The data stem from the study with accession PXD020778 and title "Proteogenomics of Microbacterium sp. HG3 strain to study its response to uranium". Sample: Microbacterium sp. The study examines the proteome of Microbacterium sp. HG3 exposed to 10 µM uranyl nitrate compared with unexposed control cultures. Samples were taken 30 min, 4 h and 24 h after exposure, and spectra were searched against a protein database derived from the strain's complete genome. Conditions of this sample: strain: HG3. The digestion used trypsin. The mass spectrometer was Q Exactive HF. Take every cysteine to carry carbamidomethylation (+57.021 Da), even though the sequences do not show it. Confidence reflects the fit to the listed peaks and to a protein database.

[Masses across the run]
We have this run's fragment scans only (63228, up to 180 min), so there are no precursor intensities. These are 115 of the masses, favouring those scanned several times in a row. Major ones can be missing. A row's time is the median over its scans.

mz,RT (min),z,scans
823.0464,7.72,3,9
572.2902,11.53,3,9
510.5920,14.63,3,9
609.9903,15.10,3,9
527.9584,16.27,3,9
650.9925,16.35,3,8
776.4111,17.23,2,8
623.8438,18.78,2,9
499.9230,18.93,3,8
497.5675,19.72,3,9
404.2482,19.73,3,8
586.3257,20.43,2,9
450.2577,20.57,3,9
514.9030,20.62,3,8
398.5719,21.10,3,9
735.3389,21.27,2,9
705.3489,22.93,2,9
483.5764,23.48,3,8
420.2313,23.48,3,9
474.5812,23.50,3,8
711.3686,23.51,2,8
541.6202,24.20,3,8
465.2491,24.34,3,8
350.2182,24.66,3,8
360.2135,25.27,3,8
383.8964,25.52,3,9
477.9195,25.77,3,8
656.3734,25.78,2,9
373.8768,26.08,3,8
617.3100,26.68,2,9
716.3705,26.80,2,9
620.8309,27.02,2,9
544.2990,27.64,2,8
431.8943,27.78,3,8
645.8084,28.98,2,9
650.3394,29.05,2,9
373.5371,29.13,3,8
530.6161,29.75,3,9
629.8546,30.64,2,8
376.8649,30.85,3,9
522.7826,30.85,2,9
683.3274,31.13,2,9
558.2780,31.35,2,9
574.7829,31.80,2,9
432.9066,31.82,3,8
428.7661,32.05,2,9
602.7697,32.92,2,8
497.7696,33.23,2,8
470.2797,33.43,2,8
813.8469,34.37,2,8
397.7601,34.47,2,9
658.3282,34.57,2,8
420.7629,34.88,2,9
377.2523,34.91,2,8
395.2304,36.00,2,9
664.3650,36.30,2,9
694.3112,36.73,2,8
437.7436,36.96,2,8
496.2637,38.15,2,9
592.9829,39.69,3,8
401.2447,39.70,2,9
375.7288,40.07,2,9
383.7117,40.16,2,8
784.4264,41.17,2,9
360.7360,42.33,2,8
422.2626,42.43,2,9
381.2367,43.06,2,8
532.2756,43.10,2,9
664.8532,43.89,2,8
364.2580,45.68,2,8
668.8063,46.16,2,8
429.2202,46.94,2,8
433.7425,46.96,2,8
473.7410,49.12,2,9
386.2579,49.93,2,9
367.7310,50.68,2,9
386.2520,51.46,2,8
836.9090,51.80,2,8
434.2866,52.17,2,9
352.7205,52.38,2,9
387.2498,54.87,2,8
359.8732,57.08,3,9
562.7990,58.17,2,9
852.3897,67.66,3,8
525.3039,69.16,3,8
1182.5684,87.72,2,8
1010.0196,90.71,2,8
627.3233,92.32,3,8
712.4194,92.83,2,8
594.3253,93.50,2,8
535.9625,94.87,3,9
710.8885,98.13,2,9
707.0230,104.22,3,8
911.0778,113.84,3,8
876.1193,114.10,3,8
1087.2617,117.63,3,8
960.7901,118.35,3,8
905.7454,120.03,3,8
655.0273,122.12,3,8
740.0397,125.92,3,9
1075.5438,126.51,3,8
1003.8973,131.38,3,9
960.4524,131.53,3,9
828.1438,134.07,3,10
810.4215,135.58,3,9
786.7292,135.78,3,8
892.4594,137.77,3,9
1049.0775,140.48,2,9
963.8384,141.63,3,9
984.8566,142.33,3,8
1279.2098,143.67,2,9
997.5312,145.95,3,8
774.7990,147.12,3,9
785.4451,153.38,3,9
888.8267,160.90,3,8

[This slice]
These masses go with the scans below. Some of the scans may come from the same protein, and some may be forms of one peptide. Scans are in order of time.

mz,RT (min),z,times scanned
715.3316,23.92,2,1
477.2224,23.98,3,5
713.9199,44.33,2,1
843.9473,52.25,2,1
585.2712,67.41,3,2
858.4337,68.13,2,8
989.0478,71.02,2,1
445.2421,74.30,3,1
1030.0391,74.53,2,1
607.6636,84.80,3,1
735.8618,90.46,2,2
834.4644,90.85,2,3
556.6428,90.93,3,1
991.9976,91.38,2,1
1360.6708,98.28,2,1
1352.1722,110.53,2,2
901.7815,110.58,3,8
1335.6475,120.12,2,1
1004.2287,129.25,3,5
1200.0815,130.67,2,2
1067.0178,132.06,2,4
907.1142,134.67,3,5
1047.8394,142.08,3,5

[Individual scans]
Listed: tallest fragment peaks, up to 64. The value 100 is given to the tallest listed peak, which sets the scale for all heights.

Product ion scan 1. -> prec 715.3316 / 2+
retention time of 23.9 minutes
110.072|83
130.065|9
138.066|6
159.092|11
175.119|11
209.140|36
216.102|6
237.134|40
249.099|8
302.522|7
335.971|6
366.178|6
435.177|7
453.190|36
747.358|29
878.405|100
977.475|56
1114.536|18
Putative peptide: WEHVMSEQVER
Confidence: very high, 99%
Fragment matches: 878.405 -> y7; 110.072 -> imm. H; 977.475 -> y8; 237.134 -> HV internal; 453.190 -> b3; 209.140 -> HV-CO internal; 747.358 -> y6; 1114.536 -> y9; 159.092 -> imm. W; 175.119 -> y1; 435.177 -> b3-H2O; 366.178 -> EHV internal

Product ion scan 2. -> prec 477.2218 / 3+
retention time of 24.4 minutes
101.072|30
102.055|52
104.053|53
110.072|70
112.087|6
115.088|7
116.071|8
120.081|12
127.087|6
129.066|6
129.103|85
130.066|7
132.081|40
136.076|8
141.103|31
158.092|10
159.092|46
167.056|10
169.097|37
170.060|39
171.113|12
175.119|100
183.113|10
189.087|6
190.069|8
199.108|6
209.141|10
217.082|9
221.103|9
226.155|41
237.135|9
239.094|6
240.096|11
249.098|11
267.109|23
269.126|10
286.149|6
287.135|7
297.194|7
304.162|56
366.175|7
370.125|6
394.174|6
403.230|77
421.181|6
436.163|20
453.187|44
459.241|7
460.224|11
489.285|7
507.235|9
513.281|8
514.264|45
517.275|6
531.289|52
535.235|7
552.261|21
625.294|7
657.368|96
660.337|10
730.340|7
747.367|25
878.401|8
Same neutral mass as scan 1, in a different charge state and at about the same time. The peaks in common include that scan's b3, y1, y6 and y7.
Putative peptide: WEHVMSEQVER
Confidence: very high, 99%
Fragment matches: 175.119 -> y1; 403.230 -> y3; 110.072 -> imm. H; 304.162 -> y2; 104.053 -> imm. M; 531.289 -> y4; 102.055 -> imm. E; 159.092 -> imm. W; 514.264 -> y4-NH3; 453.187 -> b3; 101.072 -> imm. Q; 747.367 -> y6; 267.109 -> EH internal; 552.261 -> b4; 249.098 -> EH-H2O internal; 209.141 -> HV-CO internal; 660.337 -> y5; 158.092 -> y1-NH3; 237.135 -> HV internal; 217.082 -> SE internal; 878.401 -> y7; 513.281 -> y4-H2O; 366.175 -> EHV internal; 730.340 -> y6-NH3; 287.135 -> y2-NH3; 112.087 -> imm. R-NH3; 189.087 -> SE-CO internal; 286.149 -> y2-H2O

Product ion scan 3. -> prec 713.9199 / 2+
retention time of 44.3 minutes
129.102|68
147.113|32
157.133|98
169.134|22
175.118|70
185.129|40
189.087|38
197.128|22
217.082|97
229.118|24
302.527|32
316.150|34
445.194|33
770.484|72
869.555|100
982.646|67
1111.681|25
Putative peptide: SEVEIVGLRPTVK
Confidence: very high, 99%
Fragment matches: 869.555 -> y8; 217.082 -> b2; 770.484 -> y7; 129.102 -> y1-H2O; 982.646 -> y9; 189.087 -> a2; 316.150 -> b3; 445.194 -> b4; 147.113 -> y1; 1111.681 -> y10; 229.118 -> EV internal

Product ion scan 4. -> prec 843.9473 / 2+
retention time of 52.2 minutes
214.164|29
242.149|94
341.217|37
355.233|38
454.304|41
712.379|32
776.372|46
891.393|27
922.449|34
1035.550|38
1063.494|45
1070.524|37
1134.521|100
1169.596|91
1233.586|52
Putative peptide: GAILVVAATDGPM[+15.9949]AQTR
Confidence: high, 90%
Fragment matches: 1134.521 -> y11; 242.149 -> b3; 1169.596 -> y12-CH4SO; 1233.586 -> y12; 776.372 -> y7; 1063.494 -> y10; 454.304 -> b5; 355.233 -> b4; 341.217 -> VVAA internal; 1070.524 -> y11-CH4SO; 891.393 -> y8

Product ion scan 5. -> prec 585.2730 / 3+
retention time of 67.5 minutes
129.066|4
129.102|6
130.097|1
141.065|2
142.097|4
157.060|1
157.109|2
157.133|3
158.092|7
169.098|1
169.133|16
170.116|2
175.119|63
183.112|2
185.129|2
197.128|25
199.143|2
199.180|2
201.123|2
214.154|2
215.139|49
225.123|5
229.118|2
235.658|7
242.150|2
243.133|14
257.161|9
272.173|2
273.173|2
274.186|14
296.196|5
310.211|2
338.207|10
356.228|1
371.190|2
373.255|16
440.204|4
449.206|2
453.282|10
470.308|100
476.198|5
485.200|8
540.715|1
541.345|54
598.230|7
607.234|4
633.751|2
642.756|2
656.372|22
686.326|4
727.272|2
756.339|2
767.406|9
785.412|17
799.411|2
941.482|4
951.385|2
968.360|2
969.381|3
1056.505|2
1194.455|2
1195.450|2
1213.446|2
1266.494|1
Putative peptide: ELLAGQGFDEDAPVVR, carrying a calcium ion in place of two protons (+37.947 Da) at an undetermined site
Confidence: high, 90%
Fragment matches: 470.308 -> y4; 175.119 -> y1; 541.345 -> y5; 215.139 -> a2; 197.128 -> PV internal; 656.372 -> y6; 785.412 -> y7; 373.255 -> y3; 169.133 -> PV-CO internal; 243.133 -> b2; 274.186 -> y2; 453.282 -> y4-NH3; 338.207 -> b3-H2O; 767.406 -> y7-H2O; 257.161 -> y2-NH3; 158.092 -> y1-NH3; 235.658 -> y4++; 296.196 -> PVV internal; 225.123 -> b2-H2O; 129.066 -> AG internal; 157.133 -> LA-CO internal; 185.129 -> LA internal; 1195.450 -> b11-H2O; 199.143 -> VV internal; 756.339 -> y14++; 951.385 -> b9-H2O; 242.150 -> LAG internal; 157.109 -> y1-H2O; 1266.494 -> b12-H2O; 356.228 -> y3-NH3; 169.098 -> AP internal

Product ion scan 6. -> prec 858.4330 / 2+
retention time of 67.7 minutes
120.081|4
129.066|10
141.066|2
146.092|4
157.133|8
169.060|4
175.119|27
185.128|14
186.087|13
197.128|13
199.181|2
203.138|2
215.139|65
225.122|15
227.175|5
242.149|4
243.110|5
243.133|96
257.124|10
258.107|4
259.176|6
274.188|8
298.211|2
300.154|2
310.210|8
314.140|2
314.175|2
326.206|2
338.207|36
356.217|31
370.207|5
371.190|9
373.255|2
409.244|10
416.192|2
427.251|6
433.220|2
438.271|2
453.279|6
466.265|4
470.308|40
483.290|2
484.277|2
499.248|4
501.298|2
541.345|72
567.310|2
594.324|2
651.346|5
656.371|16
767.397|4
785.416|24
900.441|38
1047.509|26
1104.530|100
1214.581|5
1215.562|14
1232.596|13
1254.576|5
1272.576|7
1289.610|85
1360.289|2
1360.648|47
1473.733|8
Relative to scan 5, the neutral mass is about 37.95 Da lighter. Recurring here: that scan's b2, y1, y2, y3, y4, y5, y6 and y7.
Putative peptide: ELLAGQGFDEDAPVVR
Confidence: very high, 99%
Fragment matches: 1104.530 -> y10; 243.133 -> b2; 1289.610 -> y12; 541.345 -> y5; 215.139 -> a2; 1360.648 -> y13; 470.308 -> y4; 900.441 -> y8; 338.207 -> b3-H2O; 356.217 -> b3; 175.119 -> y1; 1047.509 -> y9; 785.416 -> y7; 656.371 -> y6; 225.122 -> b2-H2O; 1215.562 -> y11-NH3; 185.128 -> LA internal; 1232.596 -> y11; 186.087 -> GQ internal; 197.128 -> PV internal; 409.244 -> b4-H2O; 257.124 -> AGQ internal; 129.066 -> AG internal; 1473.733 -> y14; 157.133 -> LA-CO internal; 274.188 -> y2; 1272.576 -> y12-NH3; 427.251 -> b4; 453.279 -> y4-NH3; 227.175 -> LL internal; 370.207 -> LAGQ internal; 243.110 -> GQG internal; 651.346 -> b7-H2O; 1214.581 -> y11-H2O; 242.149 -> LAG internal; 466.265 -> b5-H2O; 120.081 -> imm. F; 767.397 -> y7-H2O; 373.255 -> y3; 594.324 -> b6-H2O; 484.277 -> b5; 298.211 -> LLA internal; 199.181 -> LL-CO internal

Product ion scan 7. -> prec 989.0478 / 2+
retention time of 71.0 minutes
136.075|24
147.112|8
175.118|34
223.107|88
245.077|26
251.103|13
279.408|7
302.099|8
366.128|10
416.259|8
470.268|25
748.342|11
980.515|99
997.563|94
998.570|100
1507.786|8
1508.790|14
Putative peptide: RLAEPAQVDPELLEQLR
Confidence: high, 90%
Fragment matches: 998.570 -> y8 isotope; 980.515 -> b9; 997.563 -> y8; 175.118 -> y1; 470.268 -> b4; 1508.790 -> y13 isotope; 1507.786 -> y13; 416.259 -> y3

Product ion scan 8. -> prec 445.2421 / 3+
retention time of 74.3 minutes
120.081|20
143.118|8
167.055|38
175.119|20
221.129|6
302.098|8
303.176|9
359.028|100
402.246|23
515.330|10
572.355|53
Putative peptide: TFDEGVIGLVQR
Confidence: high, 90%
Fragment matches: 572.355 -> y5; 402.246 -> y3; 120.081 -> imm. F; 175.119 -> y1; 515.330 -> y4; 303.176 -> y2; 302.098 -> DEG internal; 221.129 -> a2

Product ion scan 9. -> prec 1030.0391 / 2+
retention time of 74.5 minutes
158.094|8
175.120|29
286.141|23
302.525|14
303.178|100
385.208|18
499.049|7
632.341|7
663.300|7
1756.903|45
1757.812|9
Putative peptide: DGLVIVSEDRTLELTDAGR
Confidence: high, 90%
Fragment matches: 303.178 -> y3; 1756.903 -> b16; 175.120 -> y1; 286.141 -> b3; 385.208 -> b4; 158.094 -> y1-NH3; 632.341 -> y6

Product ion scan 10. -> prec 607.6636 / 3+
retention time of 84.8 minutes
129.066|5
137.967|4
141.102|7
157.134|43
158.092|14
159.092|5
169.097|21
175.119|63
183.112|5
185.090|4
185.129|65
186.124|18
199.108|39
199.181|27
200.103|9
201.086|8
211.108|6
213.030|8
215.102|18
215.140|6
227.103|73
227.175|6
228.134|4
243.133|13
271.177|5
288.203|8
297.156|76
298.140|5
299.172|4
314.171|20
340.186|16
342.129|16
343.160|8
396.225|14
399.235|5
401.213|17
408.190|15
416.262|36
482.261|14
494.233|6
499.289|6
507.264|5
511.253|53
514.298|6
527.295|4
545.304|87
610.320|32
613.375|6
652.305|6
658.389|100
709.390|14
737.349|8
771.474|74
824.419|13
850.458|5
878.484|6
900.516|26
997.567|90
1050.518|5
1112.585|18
Against scan 7, this peptide measures about 156.11 Da lighter. Shared peaks include scan 7's y1, y3 and y8. Moved by the same mass: scan 7's b9 to 824.419 (b8 here).
Putative peptide: LAEPAQVDPELLEQLR
Confidence: very high, 99%
Fragment matches: 658.389 -> y5; 997.567 -> y8; 545.304 -> y4; 297.156 -> PAQ internal; 771.474 -> y6; 227.103 -> EP internal; 185.129 -> b2; 175.119 -> y1; 511.253 -> PAQVD internal; 157.134 -> a2; 199.108 -> EP-CO internal; 416.262 -> y3; 610.320 -> b6; 199.181 -> LL-CO internal; 900.516 -> y7; 169.097 -> PA internal; 314.171 -> b3; 215.102 -> VD internal; 1112.585 -> y9; 342.129 -> DPE internal; 340.186 -> PEL internal; 396.225 -> PAQV internal; 158.092 -> y1-NH3; 482.261 -> b5; 709.390 -> b7; 824.419 -> b8; 243.133 -> EL internal; 200.103 -> AQ internal; 288.203 -> y2; 343.160 -> QVD internal; 201.086 -> AE internal; 141.102 -> PA-CO internal; 499.289 -> y8++; 215.140 -> EL-CO internal; 227.175 -> LL internal; 1050.518 -> b10; 298.140 -> AEP internal; 271.177 -> y2-NH3; 399.235 -> y3-NH3; 228.134 -> QV internal; 527.295 -> y4-H2O; 299.172 -> AQV internal

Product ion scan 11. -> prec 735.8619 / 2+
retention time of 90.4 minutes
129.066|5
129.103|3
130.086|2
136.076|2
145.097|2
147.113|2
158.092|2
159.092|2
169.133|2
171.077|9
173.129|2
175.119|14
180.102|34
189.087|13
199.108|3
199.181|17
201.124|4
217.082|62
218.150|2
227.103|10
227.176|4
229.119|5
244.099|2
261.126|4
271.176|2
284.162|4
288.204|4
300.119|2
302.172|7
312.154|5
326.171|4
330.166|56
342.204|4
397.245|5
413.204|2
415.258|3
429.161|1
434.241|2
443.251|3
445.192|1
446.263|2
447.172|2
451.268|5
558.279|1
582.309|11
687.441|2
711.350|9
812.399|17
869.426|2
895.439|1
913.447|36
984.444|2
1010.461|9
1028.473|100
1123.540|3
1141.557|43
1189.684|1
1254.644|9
Putative peptide: TDLIDTTEMYLR
Confidence: very high, 99%
Fragment matches: 1028.473 -> y8; 217.082 -> b2; 330.166 -> b3; 1141.557 -> y9; 913.447 -> y7; 199.181 -> LI-CO internal; 812.399 -> y6; 175.119 -> y1; 189.087 -> a2; 582.309 -> y4; 711.350 -> y5; 1254.644 -> y10; 1010.461 -> y8-H2O; 302.172 -> a3; 451.268 -> y3; 229.119 -> DL internal; 312.154 -> b3-H2O; 227.176 -> LI internal; 342.204 -> DLI internal; 201.124 -> DL-CO internal; 288.204 -> y2; 415.258 -> a4; 443.251 -> b4; 1123.540 -> y9-H2O; 447.172 -> DTTE internal; 271.176 -> y2-NH3; 136.076 -> imm. Y; 158.092 -> y1-NH3; 434.241 -> y3-NH3; 558.279 -> b5; 895.439 -> y7-H2O

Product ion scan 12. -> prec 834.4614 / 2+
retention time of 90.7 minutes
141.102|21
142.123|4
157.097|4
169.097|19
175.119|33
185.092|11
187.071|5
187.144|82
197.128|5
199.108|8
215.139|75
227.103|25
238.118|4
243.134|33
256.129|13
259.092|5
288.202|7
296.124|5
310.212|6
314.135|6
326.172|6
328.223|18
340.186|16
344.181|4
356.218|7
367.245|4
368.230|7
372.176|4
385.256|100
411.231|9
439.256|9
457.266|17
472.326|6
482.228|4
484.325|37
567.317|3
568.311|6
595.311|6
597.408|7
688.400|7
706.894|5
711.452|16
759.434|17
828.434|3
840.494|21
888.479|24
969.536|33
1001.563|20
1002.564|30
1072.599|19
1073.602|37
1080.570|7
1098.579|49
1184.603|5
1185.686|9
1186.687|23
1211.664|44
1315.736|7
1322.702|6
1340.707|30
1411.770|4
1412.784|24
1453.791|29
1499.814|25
Putative peptide: TILELEEENIVPLR
Confidence: very high, 99%
Fragment matches: 385.256 -> y3; 187.144 -> a2; 215.139 -> b2; 1098.579 -> y9; 1211.664 -> y10; 484.325 -> y4; 969.536 -> y8; 243.134 -> LE internal; 175.119 -> y1; 1340.707 -> y11; 1453.791 -> y12; 840.494 -> y7; 328.223 -> b3; 457.266 -> b4; 711.452 -> y6; 439.256 -> b4-H2O; 356.218 -> ILE internal; 1080.570 -> y9-H2O; 368.230 -> y3-NH3; 597.408 -> y5; 288.202 -> y2; 1322.702 -> y11-H2O; 310.212 -> b3-H2O; 1184.603 -> b10; 197.128 -> b2-H2O; 259.092 -> EE internal; 372.176 -> ELE internal; 367.245 -> y3-H2O; 828.434 -> b7
Probable co-eluting peptide: APSPELALEASEAIIR, charge 2, m/z 833.95; its peaks: 169.097 -> b2; 256.129 -> b3; 472.326 -> y4; 482.228 -> b5; 595.311 -> b6; 688.400 -> y6; 759.434 -> y7; 888.479 -> y8; 1001.563 -> y9; 1072.599 -> y10; 1185.686 -> y11; 1411.770 -> y13

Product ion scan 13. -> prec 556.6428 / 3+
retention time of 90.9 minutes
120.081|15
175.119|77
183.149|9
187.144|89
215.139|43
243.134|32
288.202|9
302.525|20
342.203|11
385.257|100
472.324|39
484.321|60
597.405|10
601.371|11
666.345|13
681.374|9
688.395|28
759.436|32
The same neutral mass as scan 12, at another charge and at about the same time. Shared peaks include that scan's b2, y1, y2, y3, y4 and y5.
Putative peptide: TILELEEENIVPLR
Confidence: high, 90%
Fragment matches: 385.257 -> y3; 187.144 -> a2; 175.119 -> y1; 484.321 -> y4; 215.139 -> b2; 243.134 -> LE internal; 597.405 -> y5; 288.202 -> y2; 681.374 -> b6-H2O
Probable co-eluting peptide: APSPELALEASEAIIR, charge 3, m/z 556.30; its peaks: 472.324 -> y4; 666.345 -> b7; 688.395 -> y6; 759.436 -> y7

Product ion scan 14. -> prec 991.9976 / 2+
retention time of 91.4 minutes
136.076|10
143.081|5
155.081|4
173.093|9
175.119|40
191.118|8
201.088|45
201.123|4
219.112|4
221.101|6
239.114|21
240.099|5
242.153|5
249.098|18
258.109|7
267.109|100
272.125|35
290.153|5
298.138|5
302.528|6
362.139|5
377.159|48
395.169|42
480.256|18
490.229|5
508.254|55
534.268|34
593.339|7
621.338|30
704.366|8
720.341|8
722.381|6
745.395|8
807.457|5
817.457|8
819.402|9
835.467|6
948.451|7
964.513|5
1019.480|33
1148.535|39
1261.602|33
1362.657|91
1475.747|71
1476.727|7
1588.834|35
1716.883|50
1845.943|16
Putative peptide: HEQIITLEAEVADMVER
Confidence: very high, 99%
Fragment matches: 267.109 -> b2; 1362.657 -> y12; 1475.747 -> y13; 508.254 -> b4; 1716.883 -> y15; 377.159 -> b3-H2O; 201.088 -> EA internal; 395.169 -> b3; 175.119 -> y1; 1148.535 -> y10; 1588.834 -> y14; 534.268 -> y4; 1261.602 -> y11; 1019.480 -> y9; 621.338 -> b5; 239.114 -> a2; 480.256 -> a4; 249.098 -> b2-H2O; 1845.943 -> y16; 173.093 -> EA-CO internal; 819.402 -> y7; 720.341 -> y6; 704.366 -> b6-H2O; 817.457 -> b7-H2O; 593.339 -> a5; 258.109 -> EQ internal; 948.451 -> y8; 835.467 -> b7; 722.381 -> b6; 964.513 -> b8; 240.099 -> EQ-H2O internal; 242.153 -> QI internal

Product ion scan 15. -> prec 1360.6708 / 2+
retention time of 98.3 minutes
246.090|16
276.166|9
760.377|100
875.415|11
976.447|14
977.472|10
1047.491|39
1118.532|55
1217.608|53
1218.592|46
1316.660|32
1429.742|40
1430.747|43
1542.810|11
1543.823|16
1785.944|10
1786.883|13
Putative peptide: NMITGAAQM[+15.9949]DGAILVVAATDGPMAQTR isolated at M+1
Confidence: high, 85%
Fragment matches: 760.377 -> y7; 1118.532 -> y11; 1217.608 -> y12; 1430.747 -> y14 isotope; 1429.742 -> y14; 1047.491 -> y10; 1316.660 -> y13; 1543.823 -> y15 isotope; 246.090 -> b2; 976.447 -> y9; 875.415 -> y8; 1542.810 -> y15; 1785.944 -> y18; 276.166 -> y2

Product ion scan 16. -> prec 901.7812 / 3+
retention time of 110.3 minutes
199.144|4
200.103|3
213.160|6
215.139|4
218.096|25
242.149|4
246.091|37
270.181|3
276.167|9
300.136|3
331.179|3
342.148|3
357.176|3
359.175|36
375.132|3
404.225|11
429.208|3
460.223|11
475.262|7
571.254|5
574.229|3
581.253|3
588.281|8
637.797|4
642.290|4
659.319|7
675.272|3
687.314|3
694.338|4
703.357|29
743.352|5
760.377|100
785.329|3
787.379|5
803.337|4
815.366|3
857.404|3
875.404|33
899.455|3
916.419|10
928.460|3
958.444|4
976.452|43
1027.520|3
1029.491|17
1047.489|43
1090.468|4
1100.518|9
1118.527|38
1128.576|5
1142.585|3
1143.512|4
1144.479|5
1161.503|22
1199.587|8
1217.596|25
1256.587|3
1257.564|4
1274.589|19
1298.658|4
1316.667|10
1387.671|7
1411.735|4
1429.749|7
Putative peptide: NMITGAAQMDGAILVVAATDGPMAQTR
Confidence: very high, 99%
Fragment matches: 760.377 -> y7; 1047.489 -> y10; 976.452 -> y9; 1118.527 -> y11; 246.091 -> b2; 359.175 -> b3; 875.404 -> y8; 703.357 -> y6; 218.096 -> a2; 1217.596 -> y12; 1161.503 -> b12; 1274.589 -> b13; 460.223 -> b4; 404.225 -> y3; 1316.667 -> y13; 276.167 -> y2; 1100.518 -> y11-H2O; 588.281 -> b6; 1199.587 -> y12-H2O; 475.262 -> y4; 1387.671 -> b14; 1429.749 -> y14; 659.319 -> b7; 213.160 -> LV internal; 1144.479 -> b12-NH3; 787.379 -> b8; 571.254 -> b6-NH3; 743.352 -> y7-NH3; 199.144 -> VV internal; 215.139 -> IT internal; 1257.564 -> b13-NH3; 1298.658 -> y13-H2O; 1090.468 -> b11; 958.444 -> y9-H2O; 242.149 -> GAI internal; 1411.735 -> y14-H2O; 642.290 -> b7-NH3; 200.103 -> AQ internal; 342.148 -> b3-NH3; 1256.587 -> b13-H2O; 331.179 -> a3; 357.176 -> DGAI internal; 300.136 -> PMA internal; 270.181 -> VVA internal; 375.132 -> QMD internal

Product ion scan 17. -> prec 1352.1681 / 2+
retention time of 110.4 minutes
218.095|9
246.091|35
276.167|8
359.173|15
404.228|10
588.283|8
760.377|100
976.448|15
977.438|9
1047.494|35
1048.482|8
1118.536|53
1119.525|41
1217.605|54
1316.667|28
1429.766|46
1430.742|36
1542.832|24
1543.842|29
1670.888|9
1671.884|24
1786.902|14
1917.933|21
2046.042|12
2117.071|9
The same neutral mass as scan 16, at another charge and at about the same time. Shared peaks include that scan's y3, y7, y9, y10, y11, y12, y13 and y14.
Putative peptide: NMITGAAQMDGAILVVAATDGPMAQTR
Confidence: very high, 99%
Fragment matches: 760.377 -> y7; 1217.605 -> y12; 1118.536 -> y11; 1429.766 -> y14; 1047.494 -> y10; 246.091 -> b2; 1543.842 -> y15 isotope; 1316.667 -> y13; 1542.832 -> y15; 976.448 -> y9; 359.173 -> b3; 404.228 -> y3; 1670.888 -> y17; 218.095 -> a2; 588.283 -> b6; 276.167 -> y2

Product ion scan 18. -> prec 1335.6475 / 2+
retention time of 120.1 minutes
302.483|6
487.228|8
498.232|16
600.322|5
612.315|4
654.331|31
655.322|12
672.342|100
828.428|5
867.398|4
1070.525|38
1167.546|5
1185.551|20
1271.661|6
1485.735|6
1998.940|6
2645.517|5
Putative peptide: WTQAILDLMQAVDDSVPDPERDR
Confidence: high, 90%
Fragment matches: 672.342 -> y5; 1070.525 -> y9; 654.331 -> y5-H2O; 1185.551 -> y10; 498.232 -> DPER internal; 655.322 -> y5-NH3; 487.228 -> b4; 1998.940 -> b18; 1271.661 -> b11; 1485.735 -> b13; 600.322 -> b5; 828.428 -> b7; 1167.546 -> y10-H2O; 867.398 -> y7-NH3

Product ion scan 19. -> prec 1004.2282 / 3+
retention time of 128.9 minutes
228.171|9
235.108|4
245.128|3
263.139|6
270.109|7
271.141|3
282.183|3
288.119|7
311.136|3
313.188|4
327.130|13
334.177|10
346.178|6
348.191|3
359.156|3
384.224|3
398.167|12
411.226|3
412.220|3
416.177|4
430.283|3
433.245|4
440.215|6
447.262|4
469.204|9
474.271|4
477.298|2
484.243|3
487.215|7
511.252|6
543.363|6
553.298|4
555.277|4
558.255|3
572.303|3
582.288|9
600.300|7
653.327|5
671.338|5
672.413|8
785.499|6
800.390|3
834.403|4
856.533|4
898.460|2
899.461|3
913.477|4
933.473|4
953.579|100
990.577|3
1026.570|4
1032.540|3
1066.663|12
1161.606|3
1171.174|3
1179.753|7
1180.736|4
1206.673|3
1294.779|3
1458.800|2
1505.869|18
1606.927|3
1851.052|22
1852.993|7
Putative peptide: ASEAGALAYVVKPFTPNDLLPAIEIALAR
Confidence: very high, 99%
Fragment matches: 953.579 -> y9; 1851.052 -> y17; 1505.869 -> y14; 327.130 -> PND internal; 1066.663 -> y10; 398.167 -> b5-H2O; 334.177 -> AYV internal; 228.171 -> VK internal; 469.204 -> b6-H2O; 582.288 -> b7-H2O; 672.413 -> y6; 487.215 -> b6; 270.109 -> b3-H2O; 600.300 -> b7; 1179.753 -> y11; 288.119 -> b3; 440.215 -> PNDL internal; 543.363 -> y5; 346.178 -> PFT internal; 263.139 -> YV internal; 785.499 -> y7; 671.338 -> b8; 653.327 -> b8-H2O; 933.473 -> b10; 416.177 -> b5; 834.403 -> b9; 856.533 -> y8; 553.298 -> PNDLL internal; 447.262 -> LAYV internal; 433.245 -> AYVV internal; 235.108 -> AY internal; 474.271 -> KPFT internal; 313.188 -> AGAL internal; 245.128 -> PF internal; 1294.779 -> y12; 348.191 -> LAY internal; 572.303 -> b12-NH3++; 359.156 -> b4; 1032.540 -> b11; 1161.606 -> b23-NH3++; 282.183 -> LPA internal; 1606.927 -> y15; 430.283 -> y4; 411.226 -> PAIE internal; 477.298 -> y9++

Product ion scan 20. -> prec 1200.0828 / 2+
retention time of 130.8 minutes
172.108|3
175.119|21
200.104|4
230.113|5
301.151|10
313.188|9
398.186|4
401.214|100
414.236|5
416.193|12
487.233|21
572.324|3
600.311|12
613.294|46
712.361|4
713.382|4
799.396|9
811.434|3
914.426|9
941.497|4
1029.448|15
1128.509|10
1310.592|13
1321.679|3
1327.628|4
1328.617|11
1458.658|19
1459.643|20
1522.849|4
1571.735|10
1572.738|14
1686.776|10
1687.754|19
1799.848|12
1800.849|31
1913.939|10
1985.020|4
Relative to scan 18, the neutral mass is about 271.13 Da lighter. The peaks in common include that scan's b4 and b5. Moved by the same mass: scan 18's y5 to 401.214 (y3 here), y9 to 799.396 (y7 here), y10 to 914.426 (y8 here).
Putative peptide: WTQAILDLMQAVDDSVPDPER
Confidence: very high, 99%
Fragment matches: 401.214 -> y3; 613.294 -> y5; 487.233 -> b4; 175.119 -> y1; 1458.658 -> y13; 1029.448 -> y9; 1572.738 -> y14 isotope; 1310.592 -> y12-NH3; 416.193 -> b3; 600.311 -> b5; 1799.848 -> y16; 301.151 -> TQA internal; 1128.509 -> y10; 1571.735 -> y14; 1686.776 -> y15; 914.426 -> y8; 799.396 -> y7; 313.188 -> QAI internal; 414.236 -> TQAI internal; 230.113 -> TQ internal; 712.361 -> y6; 200.104 -> QA internal; 1327.628 -> y12; 398.186 -> b3-H2O; 941.497 -> b8; 172.108 -> QA-CO internal

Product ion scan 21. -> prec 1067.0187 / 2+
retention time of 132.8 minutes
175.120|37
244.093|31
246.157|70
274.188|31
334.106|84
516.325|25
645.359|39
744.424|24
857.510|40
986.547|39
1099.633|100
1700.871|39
Putative peptide: SDMVDDEEILELVELEVR
Confidence: very high, 99%
Fragment matches: 1099.633 -> y9; 334.106 -> b3; 857.510 -> y7; 645.359 -> y5; 1700.871 -> y14; 986.547 -> y8; 175.120 -> y1; 274.188 -> y2; 744.424 -> y6

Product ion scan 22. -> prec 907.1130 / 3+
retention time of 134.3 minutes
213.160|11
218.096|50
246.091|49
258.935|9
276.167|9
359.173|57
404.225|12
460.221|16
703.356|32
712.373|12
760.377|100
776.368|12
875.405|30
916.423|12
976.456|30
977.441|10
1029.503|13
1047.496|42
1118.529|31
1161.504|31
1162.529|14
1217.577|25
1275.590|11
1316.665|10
Against scan 16, this peptide measures about 16.00 Da heavier. The peaks in common include scan 16's y3, y6, y7, y8, y9, y10, y11 and y13.
Putative peptide: NMITGAAQM[+15.9949]DGAILVVAATDGPMAQTR
Confidence: very high, 99%
Fragment matches: 760.377 -> y7; 359.173 -> b3; 218.096 -> a2; 246.091 -> b2; 1047.496 -> y10; 703.356 -> y6; 1118.529 -> y11; 875.405 -> y8; 976.456 -> y9; 460.221 -> b4; 404.225 -> y3; 213.160 -> LV internal; 1316.665 -> y13; 276.167 -> y2

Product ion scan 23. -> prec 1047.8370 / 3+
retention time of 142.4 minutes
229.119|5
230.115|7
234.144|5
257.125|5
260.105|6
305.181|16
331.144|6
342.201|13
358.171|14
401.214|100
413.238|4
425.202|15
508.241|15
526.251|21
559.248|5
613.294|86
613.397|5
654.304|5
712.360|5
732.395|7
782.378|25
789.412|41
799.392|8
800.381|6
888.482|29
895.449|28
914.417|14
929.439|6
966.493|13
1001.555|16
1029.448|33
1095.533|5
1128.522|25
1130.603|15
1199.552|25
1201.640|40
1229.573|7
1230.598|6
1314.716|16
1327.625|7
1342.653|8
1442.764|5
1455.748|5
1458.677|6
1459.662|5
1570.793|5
Compared with scan 20, the neutral mass is about 742.34 Da heavier. The peaks in common include that scan's y5, y6, y7, y8, y9, y10, y12 and y13. Moved by the same mass: scan 20's b4 to 1229.573 (b11 here), b5 to 1342.653 (b12 here).
Putative peptide: ALEGDEKWTQAILDLMQAVDDSVPDPER
Confidence: very high, 99%
Fragment matches: 401.214 -> y3; 613.294 -> y5; 1029.448 -> y9; 1199.552 -> y11; 1128.522 -> y10; 782.378 -> y7-NH3; 914.417 -> y8; 342.201 -> ILD internal; 799.392 -> y7; 1342.653 -> b12; 1327.625 -> y12; 1229.573 -> b11; 230.115 -> TQ internal; 331.144 -> MQA internal; 260.105 -> MQ internal; 929.439 -> b8; 1458.677 -> y13; 559.248 -> DEKW internal; 1570.793 -> b14; 1455.748 -> b13; 229.119 -> LD internal; 712.360 -> y6; 413.238 -> AILD internal

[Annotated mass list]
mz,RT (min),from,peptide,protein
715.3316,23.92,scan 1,WEHVMSEQVER,DtxR family transcriptional regulator (A0A4Y4B1N6)
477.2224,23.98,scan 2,WEHVMSEQVER,DtxR family transcriptional regulator (A0A4Y4B1N6)
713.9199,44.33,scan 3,SEVEIVGLRPTVK,tuf
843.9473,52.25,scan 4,GAILVVAATDGPM[+15.9949]AQTR,tuf
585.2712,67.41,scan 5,ELLAGQGFDEDAPVVR with a calcium ion in place of two protons (+37.947 Da) (unlocalised),tuf
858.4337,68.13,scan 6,ELLAGQGFDEDAPVVR,tuf
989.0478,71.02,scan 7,RLAEPAQVDPELLEQLR,DtxR family transcriptional regulator (A0A4Y4B1N6)
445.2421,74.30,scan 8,TFDEGVIGLVQR,DtxR family transcriptional regulator (A0A4Y4B1N6)
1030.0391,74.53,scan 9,DGLVIVSEDRTLELTDAGR,DtxR family transcriptional regulator (A0A4Y4B1N6)
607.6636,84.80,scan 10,LAEPAQVDPELLEQLR,DtxR family transcriptional regulator (A0A4Y4B1N6)
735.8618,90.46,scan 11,TDLIDTTEMYLR,DtxR family transcriptional regulator (A0A4Y4B1N6)
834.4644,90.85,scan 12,TILELEEENIVPLR,DtxR family transcriptional regulator (A0A4Y4B1N6)
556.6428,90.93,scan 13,TILELEEENIVPLR,DtxR family transcriptional regulator (A0A4Y4B1N6)
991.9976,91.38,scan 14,HEQIITLEAEVADMVER,Response regulator (A0ACD4BCA7)
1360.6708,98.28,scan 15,NMITGAAQM[+15.9949]DGAILVVAATDGPMAQTR isolated at M+1,tuf
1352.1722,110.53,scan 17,NMITGAAQMDGAILVVAATDGPMAQTR,tuf
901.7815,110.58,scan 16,NMITGAAQMDGAILVVAATDGPMAQTR,tuf
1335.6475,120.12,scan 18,WTQAILDLMQAVDDSVPDPERDR,tuf
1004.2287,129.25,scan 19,ASEAGALAYVVKPFTPNDLLPAIEIALAR,Response regulator (A0ACD4BCA7)
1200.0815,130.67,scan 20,WTQAILDLMQAVDDSVPDPER,tuf
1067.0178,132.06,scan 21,SDMVDDEEILELVELEVR,tuf
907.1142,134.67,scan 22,NMITGAAQM[+15.9949]DGAILVVAATDGPMAQTR,tuf
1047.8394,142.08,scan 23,ALEGDEKWTQAILDLMQAVDDSVPDPER,tuf

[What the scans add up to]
- Scans 1, 2, 7, 8, 9, 10, 11, 12 and 13: 7 peptides of DtxR family transcriptional regulator (F6W70_04060, A0A4Y4B1N6, Microbacterium maritypicum). These scans cover residues 2-27, 51-69, 104-114, 145-156 and 170-186 of its 233 residues.
- Scans 3, 4, 5, 6, 15, 16, 17, 18, 20, 21, 22 and 23: 8 peptides of Elongation factor Tu (tuf, A0ACD4B3X4, Microbacterium maritypicum). These scans cover residues 94-120, 141-174, 180-209 and 243-255 of its 396 residues.
- Scans 14 and 19: 2 peptides of Response regulator (NMQ05_09030, A0ACD4BCA7, Microbacterium maritypicum). These scans cover residues 106-151 of its 206 residues.